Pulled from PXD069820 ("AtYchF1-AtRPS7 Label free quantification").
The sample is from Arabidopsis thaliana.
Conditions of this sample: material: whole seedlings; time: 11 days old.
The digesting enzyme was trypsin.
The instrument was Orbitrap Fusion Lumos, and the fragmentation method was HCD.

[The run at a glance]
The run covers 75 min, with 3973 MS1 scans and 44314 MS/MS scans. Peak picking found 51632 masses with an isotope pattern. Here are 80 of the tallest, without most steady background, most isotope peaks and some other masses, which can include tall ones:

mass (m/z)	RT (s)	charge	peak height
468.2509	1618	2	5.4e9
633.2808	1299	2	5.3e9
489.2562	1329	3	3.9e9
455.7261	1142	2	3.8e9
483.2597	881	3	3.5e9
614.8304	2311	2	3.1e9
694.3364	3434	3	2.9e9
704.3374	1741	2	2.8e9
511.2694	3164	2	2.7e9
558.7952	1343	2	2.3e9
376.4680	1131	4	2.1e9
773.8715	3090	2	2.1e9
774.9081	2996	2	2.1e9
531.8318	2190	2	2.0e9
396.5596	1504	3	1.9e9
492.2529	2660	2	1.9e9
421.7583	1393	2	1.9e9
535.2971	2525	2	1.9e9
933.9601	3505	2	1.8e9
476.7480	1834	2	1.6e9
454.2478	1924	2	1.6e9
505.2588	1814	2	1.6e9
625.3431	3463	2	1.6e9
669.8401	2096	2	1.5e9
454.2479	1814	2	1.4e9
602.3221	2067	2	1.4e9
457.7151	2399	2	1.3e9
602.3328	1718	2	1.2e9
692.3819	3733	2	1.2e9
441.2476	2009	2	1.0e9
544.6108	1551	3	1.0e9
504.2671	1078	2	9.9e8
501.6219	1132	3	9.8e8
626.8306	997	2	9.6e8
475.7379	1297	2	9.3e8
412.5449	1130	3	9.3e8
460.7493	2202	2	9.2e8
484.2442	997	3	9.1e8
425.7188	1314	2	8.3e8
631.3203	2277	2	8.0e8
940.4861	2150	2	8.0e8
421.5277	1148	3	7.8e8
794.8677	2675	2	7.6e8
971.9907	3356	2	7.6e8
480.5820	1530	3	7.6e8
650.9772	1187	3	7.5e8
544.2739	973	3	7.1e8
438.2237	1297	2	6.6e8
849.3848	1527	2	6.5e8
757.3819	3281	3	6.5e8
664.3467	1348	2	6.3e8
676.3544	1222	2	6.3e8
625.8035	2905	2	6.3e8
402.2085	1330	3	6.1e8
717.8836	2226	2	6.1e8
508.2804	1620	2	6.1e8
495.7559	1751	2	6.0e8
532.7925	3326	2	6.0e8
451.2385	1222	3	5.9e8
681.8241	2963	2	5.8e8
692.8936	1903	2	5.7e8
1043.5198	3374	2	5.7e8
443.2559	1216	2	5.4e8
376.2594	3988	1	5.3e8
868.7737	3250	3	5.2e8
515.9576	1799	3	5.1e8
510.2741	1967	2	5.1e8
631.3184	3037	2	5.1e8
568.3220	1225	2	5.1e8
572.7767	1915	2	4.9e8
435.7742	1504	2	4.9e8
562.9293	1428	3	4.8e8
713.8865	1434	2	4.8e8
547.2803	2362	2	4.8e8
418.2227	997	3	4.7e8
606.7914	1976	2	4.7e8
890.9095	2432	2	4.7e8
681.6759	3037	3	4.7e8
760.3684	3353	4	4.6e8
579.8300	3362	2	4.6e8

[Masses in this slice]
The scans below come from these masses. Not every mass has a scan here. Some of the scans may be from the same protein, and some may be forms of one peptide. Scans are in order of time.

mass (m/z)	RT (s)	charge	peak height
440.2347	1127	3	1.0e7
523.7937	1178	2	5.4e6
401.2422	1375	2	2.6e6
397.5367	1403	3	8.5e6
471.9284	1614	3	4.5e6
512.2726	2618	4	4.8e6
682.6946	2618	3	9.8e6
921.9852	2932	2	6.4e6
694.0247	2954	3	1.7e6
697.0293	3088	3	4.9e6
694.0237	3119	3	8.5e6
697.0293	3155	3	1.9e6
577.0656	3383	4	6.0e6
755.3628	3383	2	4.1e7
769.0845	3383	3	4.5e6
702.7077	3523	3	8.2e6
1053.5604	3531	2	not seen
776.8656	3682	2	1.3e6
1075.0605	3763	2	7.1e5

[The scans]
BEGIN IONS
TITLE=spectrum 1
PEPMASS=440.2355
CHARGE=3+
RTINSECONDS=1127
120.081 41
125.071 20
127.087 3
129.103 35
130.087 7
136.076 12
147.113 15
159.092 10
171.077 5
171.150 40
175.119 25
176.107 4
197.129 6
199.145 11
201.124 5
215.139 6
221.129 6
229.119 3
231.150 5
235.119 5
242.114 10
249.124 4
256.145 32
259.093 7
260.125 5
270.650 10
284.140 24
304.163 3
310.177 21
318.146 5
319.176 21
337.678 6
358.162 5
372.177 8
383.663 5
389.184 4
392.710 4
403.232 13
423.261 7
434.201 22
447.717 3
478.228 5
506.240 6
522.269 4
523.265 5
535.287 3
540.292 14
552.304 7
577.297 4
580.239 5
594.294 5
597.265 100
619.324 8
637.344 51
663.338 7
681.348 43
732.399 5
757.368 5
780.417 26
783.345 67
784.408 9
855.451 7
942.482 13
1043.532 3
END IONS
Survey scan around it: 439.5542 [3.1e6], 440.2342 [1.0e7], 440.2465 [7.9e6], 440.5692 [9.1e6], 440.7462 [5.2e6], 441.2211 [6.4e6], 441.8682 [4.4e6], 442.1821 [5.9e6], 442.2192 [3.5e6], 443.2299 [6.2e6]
Top candidate: KFTSAFPHVER (99%)
Peak labels:
- y5, 637.344
- imm(F), 120.081
- y1, 175.119
- y5^2, 319.176
- y4, 540.292
- y8, 942.482
- y3, 403.232
- y4^2, 270.650
- internal TSA-18, 242.114
- y6, 784.408
- y7, 855.451
- y4-17, 523.265
- internal TSA, 260.125
- y9^2, 522.269
- y6^2, 392.710
- y2, 304.163
- b5, 535.287
- y9, 1043.532

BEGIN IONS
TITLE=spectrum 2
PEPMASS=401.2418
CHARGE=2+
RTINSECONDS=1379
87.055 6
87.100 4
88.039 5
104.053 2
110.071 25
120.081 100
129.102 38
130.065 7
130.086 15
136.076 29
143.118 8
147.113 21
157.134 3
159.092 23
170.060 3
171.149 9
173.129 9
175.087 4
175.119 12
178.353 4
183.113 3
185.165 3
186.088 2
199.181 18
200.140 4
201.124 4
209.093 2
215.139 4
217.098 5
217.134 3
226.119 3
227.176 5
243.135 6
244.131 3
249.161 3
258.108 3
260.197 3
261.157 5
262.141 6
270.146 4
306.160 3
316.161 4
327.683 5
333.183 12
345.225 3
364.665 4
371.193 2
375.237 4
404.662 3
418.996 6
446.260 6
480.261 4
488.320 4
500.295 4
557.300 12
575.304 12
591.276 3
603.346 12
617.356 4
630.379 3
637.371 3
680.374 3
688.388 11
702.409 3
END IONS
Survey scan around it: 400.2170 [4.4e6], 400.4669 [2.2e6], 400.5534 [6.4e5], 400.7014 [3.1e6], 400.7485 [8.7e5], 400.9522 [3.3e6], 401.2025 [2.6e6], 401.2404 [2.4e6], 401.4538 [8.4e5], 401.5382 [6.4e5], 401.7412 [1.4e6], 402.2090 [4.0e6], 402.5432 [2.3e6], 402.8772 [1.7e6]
Top candidate: ILEIADK (90%)
Peak labels:
- y1-18, 129.102
- y1, 147.113
- a2, 199.181
- y1-17, 130.086
- y5, 575.304
- y5-18, 557.300
- y6, 688.388
- y2, 262.141
- y4, 446.260
- imm(D), 88.039
- b2, 227.176
- y2-18, 244.131

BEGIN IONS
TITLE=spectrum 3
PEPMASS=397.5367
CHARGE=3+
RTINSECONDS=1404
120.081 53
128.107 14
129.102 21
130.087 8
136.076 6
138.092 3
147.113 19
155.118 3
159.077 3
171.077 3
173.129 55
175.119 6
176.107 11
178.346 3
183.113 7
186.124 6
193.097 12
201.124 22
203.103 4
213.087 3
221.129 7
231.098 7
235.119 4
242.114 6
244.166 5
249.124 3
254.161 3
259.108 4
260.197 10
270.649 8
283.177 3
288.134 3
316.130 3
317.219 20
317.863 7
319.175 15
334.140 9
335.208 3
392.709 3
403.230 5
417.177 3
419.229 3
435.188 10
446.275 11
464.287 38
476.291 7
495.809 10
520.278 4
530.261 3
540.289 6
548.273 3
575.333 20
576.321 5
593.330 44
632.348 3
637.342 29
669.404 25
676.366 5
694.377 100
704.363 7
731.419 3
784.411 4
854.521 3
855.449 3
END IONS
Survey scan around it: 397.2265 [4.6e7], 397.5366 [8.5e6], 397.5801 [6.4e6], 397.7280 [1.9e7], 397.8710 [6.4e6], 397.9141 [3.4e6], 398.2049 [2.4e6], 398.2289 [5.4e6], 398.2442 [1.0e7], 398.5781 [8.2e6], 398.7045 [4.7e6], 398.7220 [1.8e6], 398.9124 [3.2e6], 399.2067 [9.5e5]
Compared with scan 1, the neutral mass is about 128.10 Da lighter. The peaks in common include scan 1's y3, y4, y4^2, y5, y5^2, y6, y6^2 and y7.
Top candidate: FTSAFPHVER (99%)
Peak labels:
- imm(F), 120.081
- y5, 637.342
- y5^2, 319.175
- y4^2, 270.649
- a2, 221.129
- y4, 540.289
- y1, 175.119
- y3, 403.230
- y6, 784.411
- y6^2, 392.709
- b2, 249.124
- y7, 855.449

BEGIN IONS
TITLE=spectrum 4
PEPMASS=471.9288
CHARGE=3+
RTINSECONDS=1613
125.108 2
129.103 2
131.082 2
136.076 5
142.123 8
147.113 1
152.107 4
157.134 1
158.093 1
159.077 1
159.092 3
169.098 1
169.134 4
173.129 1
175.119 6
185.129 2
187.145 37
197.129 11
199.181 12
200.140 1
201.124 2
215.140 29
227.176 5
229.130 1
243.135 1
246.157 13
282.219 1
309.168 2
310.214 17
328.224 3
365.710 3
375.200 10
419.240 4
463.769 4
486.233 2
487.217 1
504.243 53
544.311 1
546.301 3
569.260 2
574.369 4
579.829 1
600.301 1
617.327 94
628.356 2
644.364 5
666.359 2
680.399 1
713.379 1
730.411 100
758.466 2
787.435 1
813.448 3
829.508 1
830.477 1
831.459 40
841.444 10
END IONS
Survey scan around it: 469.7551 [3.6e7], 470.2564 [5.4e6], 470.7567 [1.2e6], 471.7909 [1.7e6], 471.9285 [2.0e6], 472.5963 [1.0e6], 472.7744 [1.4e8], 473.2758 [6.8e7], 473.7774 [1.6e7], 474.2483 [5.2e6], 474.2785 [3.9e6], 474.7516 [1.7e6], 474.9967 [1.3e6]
Top candidate: SAPAEEAAISALKR (65%)
Peak labels:
- y1, 175.119
- y12^3, 419.240
- y5, 574.369
- a2, 131.082
- y12^2, 628.356
- y11^2, 579.829
- b2, 159.077
- y3-17^2, 200.140
- y10^2, 544.311
- y1-17, 158.093

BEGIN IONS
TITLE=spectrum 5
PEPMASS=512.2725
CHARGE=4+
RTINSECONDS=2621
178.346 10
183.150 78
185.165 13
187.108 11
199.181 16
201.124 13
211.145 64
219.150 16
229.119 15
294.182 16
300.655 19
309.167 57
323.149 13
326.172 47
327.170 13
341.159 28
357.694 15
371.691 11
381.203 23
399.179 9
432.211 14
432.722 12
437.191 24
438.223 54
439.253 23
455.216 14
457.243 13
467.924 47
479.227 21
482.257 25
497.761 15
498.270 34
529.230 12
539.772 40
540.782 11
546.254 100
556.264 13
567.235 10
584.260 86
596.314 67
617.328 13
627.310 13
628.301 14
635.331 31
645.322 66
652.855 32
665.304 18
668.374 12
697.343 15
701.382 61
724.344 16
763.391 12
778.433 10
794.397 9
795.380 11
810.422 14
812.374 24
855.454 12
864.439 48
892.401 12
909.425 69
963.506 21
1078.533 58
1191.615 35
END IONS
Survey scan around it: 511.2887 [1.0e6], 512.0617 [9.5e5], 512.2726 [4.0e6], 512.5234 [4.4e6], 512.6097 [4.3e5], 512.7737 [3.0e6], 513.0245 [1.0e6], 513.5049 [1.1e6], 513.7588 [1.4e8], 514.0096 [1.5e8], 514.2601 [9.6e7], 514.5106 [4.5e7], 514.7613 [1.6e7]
Top candidate: STKDNVPLIDVTQHGFFK (99%)
Peak labels:
- b5, 546.254
- internal PL-28, 183.150
- y10^2, 596.314
- b6, 645.322
- internal PL, 211.145
- y12^2, 701.382
- y9, 1078.533
- y7, 864.439
- y12^3, 467.924
- y9^2, 539.772
- y10, 1191.615
- y4, 498.270
- y11^2, 652.855
- y5, 635.331
- y8^2, 482.257
- internal PLID, 439.253
- y8, 963.506
- y2, 294.182
- internal ID, 229.119
- b6-17, 628.301
- b4, 432.211
- b6-18, 627.310
- internal VT, 201.124
- internal QHG, 323.149
- internal KDNV, 457.243
- a6, 617.328
- y6, 763.391
- y7^2, 432.722
- b5-17, 529.230
- b8, 855.454
- b7^2, 371.691

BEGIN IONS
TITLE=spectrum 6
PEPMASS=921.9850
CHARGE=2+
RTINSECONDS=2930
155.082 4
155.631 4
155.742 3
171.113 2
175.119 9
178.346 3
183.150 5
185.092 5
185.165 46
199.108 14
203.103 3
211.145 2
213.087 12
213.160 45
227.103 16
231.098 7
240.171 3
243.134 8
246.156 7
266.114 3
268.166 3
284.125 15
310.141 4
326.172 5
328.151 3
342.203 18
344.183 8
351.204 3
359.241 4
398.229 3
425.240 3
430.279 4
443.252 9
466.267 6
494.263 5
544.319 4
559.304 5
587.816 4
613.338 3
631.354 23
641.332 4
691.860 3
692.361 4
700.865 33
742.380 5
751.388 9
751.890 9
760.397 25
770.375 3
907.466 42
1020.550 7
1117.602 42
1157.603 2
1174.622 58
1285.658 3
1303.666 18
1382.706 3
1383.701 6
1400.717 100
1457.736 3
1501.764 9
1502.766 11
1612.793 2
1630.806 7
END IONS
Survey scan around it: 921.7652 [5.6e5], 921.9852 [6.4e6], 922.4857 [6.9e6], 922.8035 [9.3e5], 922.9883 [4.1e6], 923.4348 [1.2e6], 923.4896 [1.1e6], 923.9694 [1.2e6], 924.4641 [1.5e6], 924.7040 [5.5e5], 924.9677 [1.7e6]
Top candidate: VLETPEGPIFESNAIAR (99%)
Peak labels:
- y13, 1400.717
- y11, 1174.622
- a2, 185.165
- b2, 213.160
- y8, 907.466
- y10, 1117.602
- y13^2, 700.865
- y7, 760.397
- y6, 631.354
- b3, 342.203
- y12, 1303.666
- internal PE, 227.103
- internal PEG, 284.125
- internal TP, 199.108
- internal ET-18, 213.087
- y14 13C, 1502.766
- y14, 1501.764
- b4, 443.252
- y14^2 13C, 751.890
- y14^2, 751.388
- y1, 175.119
- internal LE, 243.134
- internal LET, 344.183
- internal ET, 231.098
- y9, 1020.550
- y15, 1630.806
- y2, 246.156
- y13-17, 1383.701
- internal PEGPI, 494.263
- y10^2, 559.304
- internal LET-18, 326.172
- internal PI-28, 183.150
- y7-18, 742.380
- internal ETP-18, 310.141
- y5, 544.319
- internal GP, 155.082
- y13-18^2 13C, 692.361
- y3, 359.241
- y4, 430.279
- y11^2, 587.816
- internal PEGPIF, 641.332
- internal ETP, 328.151
- y12-18, 1285.658
- internal ET-28, 203.103
- internal PEG-18, 266.114
- y13-18^2, 691.860
- y13-18, 1382.706
- internal GPI, 268.166
- y6-18, 613.338
- b4-18, 425.240
- internal PI, 211.145
- y15-18, 1612.793
- internal TP-28, 171.113
- y11-17, 1157.603

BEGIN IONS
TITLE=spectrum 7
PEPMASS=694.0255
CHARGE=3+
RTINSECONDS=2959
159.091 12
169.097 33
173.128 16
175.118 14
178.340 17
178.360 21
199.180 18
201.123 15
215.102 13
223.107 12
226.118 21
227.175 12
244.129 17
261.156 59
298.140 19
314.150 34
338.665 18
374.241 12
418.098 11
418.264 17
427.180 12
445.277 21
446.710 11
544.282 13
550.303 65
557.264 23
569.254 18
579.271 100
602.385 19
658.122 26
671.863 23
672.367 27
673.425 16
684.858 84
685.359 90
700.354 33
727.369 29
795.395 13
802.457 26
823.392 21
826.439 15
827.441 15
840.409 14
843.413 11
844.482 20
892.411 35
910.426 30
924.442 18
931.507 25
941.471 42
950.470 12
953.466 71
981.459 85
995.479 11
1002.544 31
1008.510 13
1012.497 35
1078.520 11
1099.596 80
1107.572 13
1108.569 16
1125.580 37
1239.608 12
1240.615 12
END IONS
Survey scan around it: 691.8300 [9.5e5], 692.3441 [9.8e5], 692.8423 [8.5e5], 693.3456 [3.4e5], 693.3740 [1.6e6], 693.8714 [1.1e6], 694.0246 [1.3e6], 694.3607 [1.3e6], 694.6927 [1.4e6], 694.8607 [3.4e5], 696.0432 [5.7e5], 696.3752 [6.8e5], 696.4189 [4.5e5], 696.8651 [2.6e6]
Top candidate: RMGYAPFSAPAEEAAISALK (99%)
Peak labels:
- b5, 579.271
- b9, 981.459
- y11, 1099.596
- y19-18^2, 953.466
- y11^2, 550.303
- b8-18, 892.411
- y10, 1002.544
- b8, 910.426
- y8, 802.457
- y9, 931.507
- b7, 823.392
- y6, 602.385
- internal PAE, 298.140
- b6^2, 338.665
- internal PAEEAA, 569.254
- y4, 418.264
- y7, 673.425
- y4-17^2, 201.123
- a7, 795.395
- internal PAEE, 427.180
- b8-18^2, 446.710
- b10, 1078.520

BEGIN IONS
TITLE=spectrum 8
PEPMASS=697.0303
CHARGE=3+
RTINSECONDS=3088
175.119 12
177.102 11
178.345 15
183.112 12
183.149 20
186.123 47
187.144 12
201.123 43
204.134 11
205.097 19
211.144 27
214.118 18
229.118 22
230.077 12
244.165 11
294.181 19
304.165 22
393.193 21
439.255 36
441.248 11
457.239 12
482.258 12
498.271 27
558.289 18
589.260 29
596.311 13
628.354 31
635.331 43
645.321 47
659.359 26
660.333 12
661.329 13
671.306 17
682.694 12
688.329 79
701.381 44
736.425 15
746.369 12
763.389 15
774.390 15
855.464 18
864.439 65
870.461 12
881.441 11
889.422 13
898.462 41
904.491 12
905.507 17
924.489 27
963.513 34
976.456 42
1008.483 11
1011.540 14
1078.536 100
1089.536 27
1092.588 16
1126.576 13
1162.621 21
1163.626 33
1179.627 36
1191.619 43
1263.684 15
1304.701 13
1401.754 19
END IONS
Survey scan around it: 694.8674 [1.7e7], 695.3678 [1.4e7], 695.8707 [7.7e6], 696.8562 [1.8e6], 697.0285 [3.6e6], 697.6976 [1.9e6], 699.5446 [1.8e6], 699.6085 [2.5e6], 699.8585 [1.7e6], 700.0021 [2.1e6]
Against scan 5, this peptide measures about 43.01 Da heavier. Recurring here: that scan's y6, y7, y8, y8^2, y9, y10, y10^2 and y12^2. Moved by the same mass, divided by the ion's charge: scan 5's b5 to 589.260, b6 to 688.329, b7^2 to 393.193, b8 to 898.462.
Top candidate: [+43.0058]-STKDNVPLIDVTQHGFFK (50%)
Peak labels:
- y9, 1078.536
- b6, 688.329
- y7, 864.439
- internal NV-28, 186.123
- y12^2, 701.381
- y5, 635.331
- y10, 1191.619
- internal VT, 201.123
- b8, 898.462
- internal PLID, 439.255
- y8, 963.513
- b5, 589.260
- y4, 498.271
- internal PL, 211.144
- internal ID, 229.118
- b7^2, 393.193
- internal PL-28, 183.149
- y12, 1401.754
- internal GF, 205.097
- y2, 294.181
- internal NV, 214.118
- b6-17, 671.306
- y6, 763.389
- b9, 1011.540
- y10^2, 596.311
- b10, 1126.576
- y11, 1304.701
- y8^2, 482.258
- a6, 660.333
- internal KDNV, 457.239
- internal VT-18, 183.112
- y6-17, 746.369
- internal DN, 230.077
- y3, 441.248
- b8-17, 881.441
- internal GF-28, 177.102

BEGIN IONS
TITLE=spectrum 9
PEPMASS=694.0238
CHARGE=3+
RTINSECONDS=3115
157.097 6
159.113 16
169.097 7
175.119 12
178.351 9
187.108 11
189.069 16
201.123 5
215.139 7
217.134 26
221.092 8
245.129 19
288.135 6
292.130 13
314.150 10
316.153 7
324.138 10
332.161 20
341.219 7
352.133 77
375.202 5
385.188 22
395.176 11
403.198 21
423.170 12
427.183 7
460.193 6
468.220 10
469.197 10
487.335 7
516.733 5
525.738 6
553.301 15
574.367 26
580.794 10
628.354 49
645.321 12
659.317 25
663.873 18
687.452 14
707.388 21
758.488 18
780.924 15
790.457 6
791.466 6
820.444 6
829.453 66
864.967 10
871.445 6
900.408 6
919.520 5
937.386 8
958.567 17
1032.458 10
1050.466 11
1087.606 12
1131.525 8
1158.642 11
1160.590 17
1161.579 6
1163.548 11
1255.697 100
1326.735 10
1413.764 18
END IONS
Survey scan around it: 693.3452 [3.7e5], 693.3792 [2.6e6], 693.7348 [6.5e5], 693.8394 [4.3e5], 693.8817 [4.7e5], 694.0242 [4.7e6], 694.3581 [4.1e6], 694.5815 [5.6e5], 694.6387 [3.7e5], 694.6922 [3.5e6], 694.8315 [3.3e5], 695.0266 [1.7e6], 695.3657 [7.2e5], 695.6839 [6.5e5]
Top candidate: MGYAPFSAPAEEAAISALKR (99%)
Peak labels:
- y12, 1255.697
- b3, 352.133
- y16^2, 829.453
- y12^2, 628.354
- internal PF-28, 217.134
- y5, 574.367
- internal APFS, 403.198
- y14^2, 707.388
- internal YAP, 332.161
- internal PF, 245.129
- y14, 1413.764
- y7, 758.488
- y13^2, 663.873
- y9, 958.567
- b2, 189.069
- y15^2, 780.924
- y6, 687.452
- internal GYA, 292.130
- y1, 175.119
- b4, 423.170
- y10, 1087.606
- y11, 1158.642
- a4, 395.176
- y17^2, 864.967
- y13, 1326.735
- a3, 324.138
- internal GY, 221.092
- internal PAEE, 427.183
- internal AP, 169.097
- y4, 487.335
- y16-18^2, 820.444
- internal IS, 201.123

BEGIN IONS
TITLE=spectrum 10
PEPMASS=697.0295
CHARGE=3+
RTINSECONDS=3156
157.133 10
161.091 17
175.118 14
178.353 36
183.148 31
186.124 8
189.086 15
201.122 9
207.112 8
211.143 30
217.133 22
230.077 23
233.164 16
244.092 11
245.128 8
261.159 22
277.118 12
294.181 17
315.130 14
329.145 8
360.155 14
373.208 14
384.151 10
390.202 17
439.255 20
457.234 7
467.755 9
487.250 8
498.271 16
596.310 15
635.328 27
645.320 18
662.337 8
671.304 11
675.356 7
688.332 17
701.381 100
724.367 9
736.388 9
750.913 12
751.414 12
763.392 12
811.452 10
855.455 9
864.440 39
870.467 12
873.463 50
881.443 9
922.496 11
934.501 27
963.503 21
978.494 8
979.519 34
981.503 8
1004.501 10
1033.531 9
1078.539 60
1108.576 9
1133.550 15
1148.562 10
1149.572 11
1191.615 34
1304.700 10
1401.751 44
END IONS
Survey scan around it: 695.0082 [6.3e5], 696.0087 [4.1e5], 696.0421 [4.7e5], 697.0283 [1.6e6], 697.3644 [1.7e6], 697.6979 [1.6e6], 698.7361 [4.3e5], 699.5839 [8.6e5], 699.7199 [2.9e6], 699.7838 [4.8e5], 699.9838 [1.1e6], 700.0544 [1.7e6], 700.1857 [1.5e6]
Compared with scan 5, the neutral mass is about 43.01 Da heavier. Recurring here: that scan's y5, y6, y7, y8, y9, y10, y10^2 and y12^2. Moved by the same mass: scan 5's b6 to 688.332.
Top candidate: STK[+43.0058]DNVPLIDVTQHGFFK (85%)
Peak labels:
- y12^2, 701.381
- y9, 1078.539
- y12, 1401.751
- y7, 864.440
- y10, 1191.615
- internal PL-28, 183.148
- internal PL, 211.143
- y5, 635.328
- internal DN, 230.077
- y8, 963.503
- internal PLID, 439.255
- y2, 294.181
- a2, 161.091
- b6, 688.332
- y4, 498.271
- b2, 189.086
- y10^2, 596.310
- y13^2 13C, 751.414
- y6, 763.392
- y13^2, 750.913
- b6-17, 671.304
- y11, 1304.700
- b8-17, 881.443
- internal VT, 201.122
- internal DNV, 329.145

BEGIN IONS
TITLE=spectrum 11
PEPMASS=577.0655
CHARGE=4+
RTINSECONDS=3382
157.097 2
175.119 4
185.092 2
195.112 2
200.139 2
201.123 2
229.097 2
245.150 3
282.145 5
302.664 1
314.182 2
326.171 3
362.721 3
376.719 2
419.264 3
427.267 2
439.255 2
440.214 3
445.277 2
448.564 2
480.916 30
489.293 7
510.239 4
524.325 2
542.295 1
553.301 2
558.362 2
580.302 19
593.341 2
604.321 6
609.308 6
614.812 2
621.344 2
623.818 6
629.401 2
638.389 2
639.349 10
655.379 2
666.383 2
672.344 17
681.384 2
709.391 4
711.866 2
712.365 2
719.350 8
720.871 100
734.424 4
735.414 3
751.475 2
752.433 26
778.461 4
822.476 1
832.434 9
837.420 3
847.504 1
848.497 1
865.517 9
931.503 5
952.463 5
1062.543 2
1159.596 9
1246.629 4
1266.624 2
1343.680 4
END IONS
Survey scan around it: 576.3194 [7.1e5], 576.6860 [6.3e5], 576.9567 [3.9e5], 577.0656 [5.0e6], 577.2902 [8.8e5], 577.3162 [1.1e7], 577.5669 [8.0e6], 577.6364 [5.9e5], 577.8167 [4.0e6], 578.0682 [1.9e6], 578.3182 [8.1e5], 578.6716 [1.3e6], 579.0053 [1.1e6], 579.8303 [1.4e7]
Top candidate: AKNPLDLLPPSPMVLDDWKR (99%)
Peak labels:
- y12^2, 720.871
- y12^3, 480.916
- b7, 752.433
- y9^2, 580.302
- y11^2, 672.344
- b6, 639.349
- b8, 865.517
- y6, 832.434
- y9, 1159.596
- y5, 719.350
- y3, 489.293
- y10^2, 623.818
- y4, 604.321
- internal PPSPMV, 609.308
- y7, 931.503
- internal PPS, 282.145
- y1, 175.119
- y10, 1246.629
- internal PPSPM, 510.239
- b7-18, 734.424
- y11, 1343.680
- internal NPLD, 440.214
- internal PLD, 326.171
- y3^2, 245.150
- y12-17^2, 712.365
- internal PS, 185.092
- y12-18^2, 711.866
- internal PLDL, 439.255
- y8, 1062.543
- b7^2, 376.719
- y10-18^2, 614.812
- b2, 200.139
- internal PS-28, 157.097
- b3, 314.182
- b6-18, 621.344
- y11^3, 448.564
- b5, 524.325
- internal PP, 195.112
- y4^2, 302.664
- b8-17, 848.497
- b8-18, 847.504

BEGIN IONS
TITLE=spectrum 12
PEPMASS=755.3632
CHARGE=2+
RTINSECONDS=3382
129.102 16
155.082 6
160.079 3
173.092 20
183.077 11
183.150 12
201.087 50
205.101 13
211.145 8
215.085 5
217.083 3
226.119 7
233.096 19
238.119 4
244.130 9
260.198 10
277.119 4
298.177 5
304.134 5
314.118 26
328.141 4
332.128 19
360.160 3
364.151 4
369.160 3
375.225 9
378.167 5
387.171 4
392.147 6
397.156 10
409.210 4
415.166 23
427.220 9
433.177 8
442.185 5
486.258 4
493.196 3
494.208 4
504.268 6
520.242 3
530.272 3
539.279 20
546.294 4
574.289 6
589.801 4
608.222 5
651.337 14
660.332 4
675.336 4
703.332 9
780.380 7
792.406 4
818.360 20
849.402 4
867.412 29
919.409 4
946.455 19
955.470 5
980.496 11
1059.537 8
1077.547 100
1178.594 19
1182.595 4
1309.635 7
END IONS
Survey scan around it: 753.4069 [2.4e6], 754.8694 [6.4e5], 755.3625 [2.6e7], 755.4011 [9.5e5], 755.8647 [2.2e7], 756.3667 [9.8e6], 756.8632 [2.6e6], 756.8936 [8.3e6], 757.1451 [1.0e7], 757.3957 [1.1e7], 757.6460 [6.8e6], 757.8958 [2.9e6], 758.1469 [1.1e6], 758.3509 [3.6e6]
Top candidate: EAMTPLSEFEDKL (99%)
Peak labels:
- y9, 1077.547
- b2, 201.087
- y7, 867.412
- b3-18, 314.118
- b4-18, 415.166
- y9^2, 539.279
- a2, 173.092
- b3, 332.128
- internal MT, 233.096
- y10, 1178.594
- y5, 651.337
- internal MT-28, 205.101
- internal PL-28, 183.150
- b2-18, 183.077
- y8, 980.496
- y2, 260.198
- internal PLSEFE, 703.332
- internal DK, 244.130
- internal PLSE, 427.220
- y3, 375.225
- y9-18, 1059.537
- b4, 433.177
- internal PL, 211.145
- y6, 780.380
- y11, 1309.635
- internal PLSEF, 574.289
- internal FED, 392.147
- y4, 504.268
- internal PLS, 298.177
- internal MT-18, 215.085
- a3, 304.134
- internal SEF, 364.151
- y10^2, 589.801
- y7-18, 849.402
- internal EF, 277.119
- y4-18, 486.258
- internal FEDK, 520.242
- internal SE, 217.083
- internal SEFE, 493.196
- y9-18^2, 530.272

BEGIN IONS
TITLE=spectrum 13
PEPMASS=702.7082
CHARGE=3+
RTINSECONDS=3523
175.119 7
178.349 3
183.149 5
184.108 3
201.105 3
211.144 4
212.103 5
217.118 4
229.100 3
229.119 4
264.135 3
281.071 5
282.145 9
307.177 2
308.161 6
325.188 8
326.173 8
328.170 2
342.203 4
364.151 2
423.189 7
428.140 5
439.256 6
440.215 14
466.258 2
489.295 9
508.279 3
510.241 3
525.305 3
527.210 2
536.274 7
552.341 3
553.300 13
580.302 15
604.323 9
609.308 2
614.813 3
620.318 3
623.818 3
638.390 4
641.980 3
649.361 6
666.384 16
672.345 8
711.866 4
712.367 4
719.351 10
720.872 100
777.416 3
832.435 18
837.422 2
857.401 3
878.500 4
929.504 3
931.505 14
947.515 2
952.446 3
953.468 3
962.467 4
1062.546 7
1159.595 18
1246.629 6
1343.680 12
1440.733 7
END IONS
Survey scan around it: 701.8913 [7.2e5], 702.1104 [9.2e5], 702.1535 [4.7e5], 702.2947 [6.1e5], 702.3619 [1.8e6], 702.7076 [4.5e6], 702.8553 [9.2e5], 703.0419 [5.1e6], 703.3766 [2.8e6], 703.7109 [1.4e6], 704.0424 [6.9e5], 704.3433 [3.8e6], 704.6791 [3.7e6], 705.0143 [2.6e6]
Relative to scan 11, the neutral mass is about 199.13 Da lighter. The peaks in common include that scan's y8, y9, y9^2, y10, y10^2, y11, y11^2 and y12^2. Moved by the same mass: that scan's b5 to 325.188 (b3 here), b6 to 440.215 (b4 here), b7 to 553.300 (b5 here), b8 to 666.384 (b6 here).
Top candidate: NPLDLLPPSPMVLDDWKR (99%)
Peak labels:
- y12^2, 720.872
- y9, 1159.595
- y6, 832.435
- b6, 666.384
- y9^2, 580.302
- y7, 931.505
- b4, 440.215
- b5, 553.300
- y11, 1343.680
- y5, 719.351
- internal PPS, 282.145
- y3, 489.295
- y4, 604.323
- internal PLD, 326.173
- y11^2, 672.345
- b3, 325.188
- y8, 1062.546
- b4-17, 423.189
- y1, 175.119
- b5-17, 536.274
- y12, 1440.733
- y10, 1246.629
- b3-17, 308.161
- b6-17, 649.361
- internal PLDL, 439.256
- b2, 212.103
- internal PL-28, 183.149
- a6, 638.390
- internal PL, 211.144
- y12-18^2 13C, 712.367
- internal LDL, 342.203
- internal LD, 229.119
- y12-18^2, 711.866
- internal PM, 229.100
- internal PLDLL, 552.341
- a5, 525.305
- y10^2, 623.818
- internal PM-28, 201.105
- internal PPSPM, 510.241
- a2, 184.108
- internal PPS-18, 264.135
- y10-18^2, 614.813
- b9-18, 929.504
- y13^2, 777.416
- internal PPSPMV, 609.308
- b3-18, 307.177
- y7^2, 466.258
- b9, 947.515
- internal PMV, 328.170

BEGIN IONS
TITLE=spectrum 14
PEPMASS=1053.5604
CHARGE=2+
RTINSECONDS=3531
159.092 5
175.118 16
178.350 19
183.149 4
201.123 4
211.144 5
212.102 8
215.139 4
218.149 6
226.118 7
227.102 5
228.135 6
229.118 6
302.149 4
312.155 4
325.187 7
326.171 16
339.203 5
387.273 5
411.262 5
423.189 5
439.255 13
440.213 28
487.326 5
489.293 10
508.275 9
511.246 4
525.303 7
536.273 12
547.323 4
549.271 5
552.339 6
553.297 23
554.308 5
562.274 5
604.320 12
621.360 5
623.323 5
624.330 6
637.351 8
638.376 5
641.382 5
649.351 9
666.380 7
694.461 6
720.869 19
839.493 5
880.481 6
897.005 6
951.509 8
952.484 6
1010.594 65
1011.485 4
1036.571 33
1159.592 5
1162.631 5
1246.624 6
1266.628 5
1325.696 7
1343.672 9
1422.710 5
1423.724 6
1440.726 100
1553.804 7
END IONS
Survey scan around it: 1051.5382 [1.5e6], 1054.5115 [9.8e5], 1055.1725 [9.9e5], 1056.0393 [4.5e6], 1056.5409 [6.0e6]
Same neutral mass as scan 13, in a different charge state and at about the same time. Recurring here: that scan's y1, y3, y4, y9, y10, y11, y12 and y12^2.
Top candidate: NPLDLLPPSPMVLDDWKR (99%)
Peak labels:
- y12, 1440.726
- b4, 440.213
- b5, 553.297
- y12^2, 720.869
- internal PLD, 326.171
- y1, 175.118
- internal PLDL, 439.255
- y4, 604.320
- b5-17, 536.273
- y3, 489.293
- y11, 1343.672
- b6-17, 649.351
- b2, 212.102
- a5, 525.303
- y13, 1553.804
- b6, 666.380
- b3, 325.187
- internal PLDLL, 552.339
- y12-18 13C, 1423.724
- internal LD, 229.118
- y10, 1246.624
- b4-17, 423.189
- y12-18, 1422.710
- imm(W), 159.092
- internal PL, 211.144
- y9, 1159.592
- internal LD-28, 201.123
- internal PL-28, 183.149

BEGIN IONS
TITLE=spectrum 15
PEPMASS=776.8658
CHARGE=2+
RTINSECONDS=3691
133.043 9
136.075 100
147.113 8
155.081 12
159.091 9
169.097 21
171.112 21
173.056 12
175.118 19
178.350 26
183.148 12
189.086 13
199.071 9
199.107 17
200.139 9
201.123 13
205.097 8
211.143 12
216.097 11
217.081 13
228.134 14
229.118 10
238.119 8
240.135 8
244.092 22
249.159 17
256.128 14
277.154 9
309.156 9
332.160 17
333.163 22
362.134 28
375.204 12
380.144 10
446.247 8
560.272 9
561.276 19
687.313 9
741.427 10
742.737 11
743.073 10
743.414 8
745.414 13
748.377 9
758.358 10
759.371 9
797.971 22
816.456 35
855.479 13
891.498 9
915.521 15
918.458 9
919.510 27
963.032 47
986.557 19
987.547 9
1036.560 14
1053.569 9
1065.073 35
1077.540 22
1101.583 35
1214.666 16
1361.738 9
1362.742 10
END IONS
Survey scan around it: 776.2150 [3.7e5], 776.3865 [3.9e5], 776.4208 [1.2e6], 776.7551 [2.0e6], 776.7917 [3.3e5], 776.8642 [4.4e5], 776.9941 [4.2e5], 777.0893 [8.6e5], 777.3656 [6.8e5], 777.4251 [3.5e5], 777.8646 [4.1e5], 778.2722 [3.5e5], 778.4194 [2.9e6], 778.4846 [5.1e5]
Top candidate: not identified

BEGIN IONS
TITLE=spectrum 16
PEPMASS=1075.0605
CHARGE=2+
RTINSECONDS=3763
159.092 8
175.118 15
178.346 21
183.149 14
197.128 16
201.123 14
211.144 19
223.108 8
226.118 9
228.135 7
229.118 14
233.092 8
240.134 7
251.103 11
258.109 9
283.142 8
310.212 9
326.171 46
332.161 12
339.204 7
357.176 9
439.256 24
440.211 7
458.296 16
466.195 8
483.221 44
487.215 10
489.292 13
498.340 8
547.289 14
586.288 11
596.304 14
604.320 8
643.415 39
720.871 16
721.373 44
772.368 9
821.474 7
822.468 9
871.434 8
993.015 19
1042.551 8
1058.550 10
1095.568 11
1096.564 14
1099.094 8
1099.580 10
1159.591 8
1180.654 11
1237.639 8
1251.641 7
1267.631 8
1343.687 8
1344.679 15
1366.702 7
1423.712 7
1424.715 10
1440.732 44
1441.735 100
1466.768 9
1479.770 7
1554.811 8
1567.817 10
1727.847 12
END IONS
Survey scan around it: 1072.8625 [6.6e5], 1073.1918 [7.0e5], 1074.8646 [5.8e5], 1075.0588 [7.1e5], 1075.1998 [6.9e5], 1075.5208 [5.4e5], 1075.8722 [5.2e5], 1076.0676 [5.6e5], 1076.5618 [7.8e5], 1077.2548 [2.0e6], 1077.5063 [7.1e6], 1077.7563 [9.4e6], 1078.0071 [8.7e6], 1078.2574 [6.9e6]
Top candidate: [+43.0058]-NPLDLLPPSPMVLDDWKR (35%)
Peak labels:
- internal PLD, 326.171
- b4, 483.221
- y12, 1440.732
- internal PLDL, 439.256
- y12^2, 720.871
- y1, 175.118
- b5, 596.304
- y3, 489.292
- y12-17 13C, 1424.715
- imm(W), 159.092
- b4-17, 466.195
- y11, 1343.687
- y4, 604.320
- y9, 1159.591
- y12-17, 1423.712

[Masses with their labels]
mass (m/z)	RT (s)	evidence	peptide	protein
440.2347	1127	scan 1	KFTSAFPHVER	At1g57720
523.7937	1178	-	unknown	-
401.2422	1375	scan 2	ILEIADK	SCPL29 (or a close relative)
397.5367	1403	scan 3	FTSAFPHVER	At1g57720
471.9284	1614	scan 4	SAPAEEAAISALKR (uncertain)	At1g57720, if the peptide is right
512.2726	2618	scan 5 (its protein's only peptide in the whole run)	STKDNVPLIDVTQHGFFK	RPL27AC (rests on one peptide)
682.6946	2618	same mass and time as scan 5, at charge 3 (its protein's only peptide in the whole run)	STKDNVPLIDVTQHGFFK	RPL27AC (rests on one peptide)
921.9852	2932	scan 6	VLETPEGPIFESNAIAR	At1g57720
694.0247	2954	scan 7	RMGYAPFSAPAEEAAISALK	At1g57720
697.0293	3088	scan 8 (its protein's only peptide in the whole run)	[+43.0058]-STKDNVPLIDVTQHGFFK (uncertain)	RPL27AC, if the peptide is right (rests on one peptide)
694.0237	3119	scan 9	MGYAPFSAPAEEAAISALKR	At1g57720
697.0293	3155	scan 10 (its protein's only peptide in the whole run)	STK[+43.0058]DNVPLIDVTQHGFFK	RPL27AC (rests on one peptide)
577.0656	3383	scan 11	AKNPLDLLPPSPMVLDDWKR	At1g57720 (or a close relative)
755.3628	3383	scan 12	EAMTPLSEFEDKL	LOS1
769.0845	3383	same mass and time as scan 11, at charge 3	AKNPLDLLPPSPMVLDDWKR	At1g57720 (or a close relative)
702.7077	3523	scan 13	NPLDLLPPSPMVLDDWKR	At1g57720 (or a close relative)
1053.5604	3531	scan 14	NPLDLLPPSPMVLDDWKR	At1g57720 (or a close relative)
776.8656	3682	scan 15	unknown	-
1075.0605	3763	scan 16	[+43.0058]-NPLDLLPPSPMVLDDWKR (only a guess)	At1g57720 (or a close relative), if the peptide is right

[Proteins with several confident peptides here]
- Scans 1, 3, 6, 7, 9, 11, 13 and 14: 7 peptides of Probable elongation factor 1-gamma 2 (At1g57720, Q9FVT2). These scans cover residues 56-72, 116-136, 178-188 and 253-272 of its 413 residues. 2 of the peptides could also come from a close relative. Scans 4 and 16 may belong here too.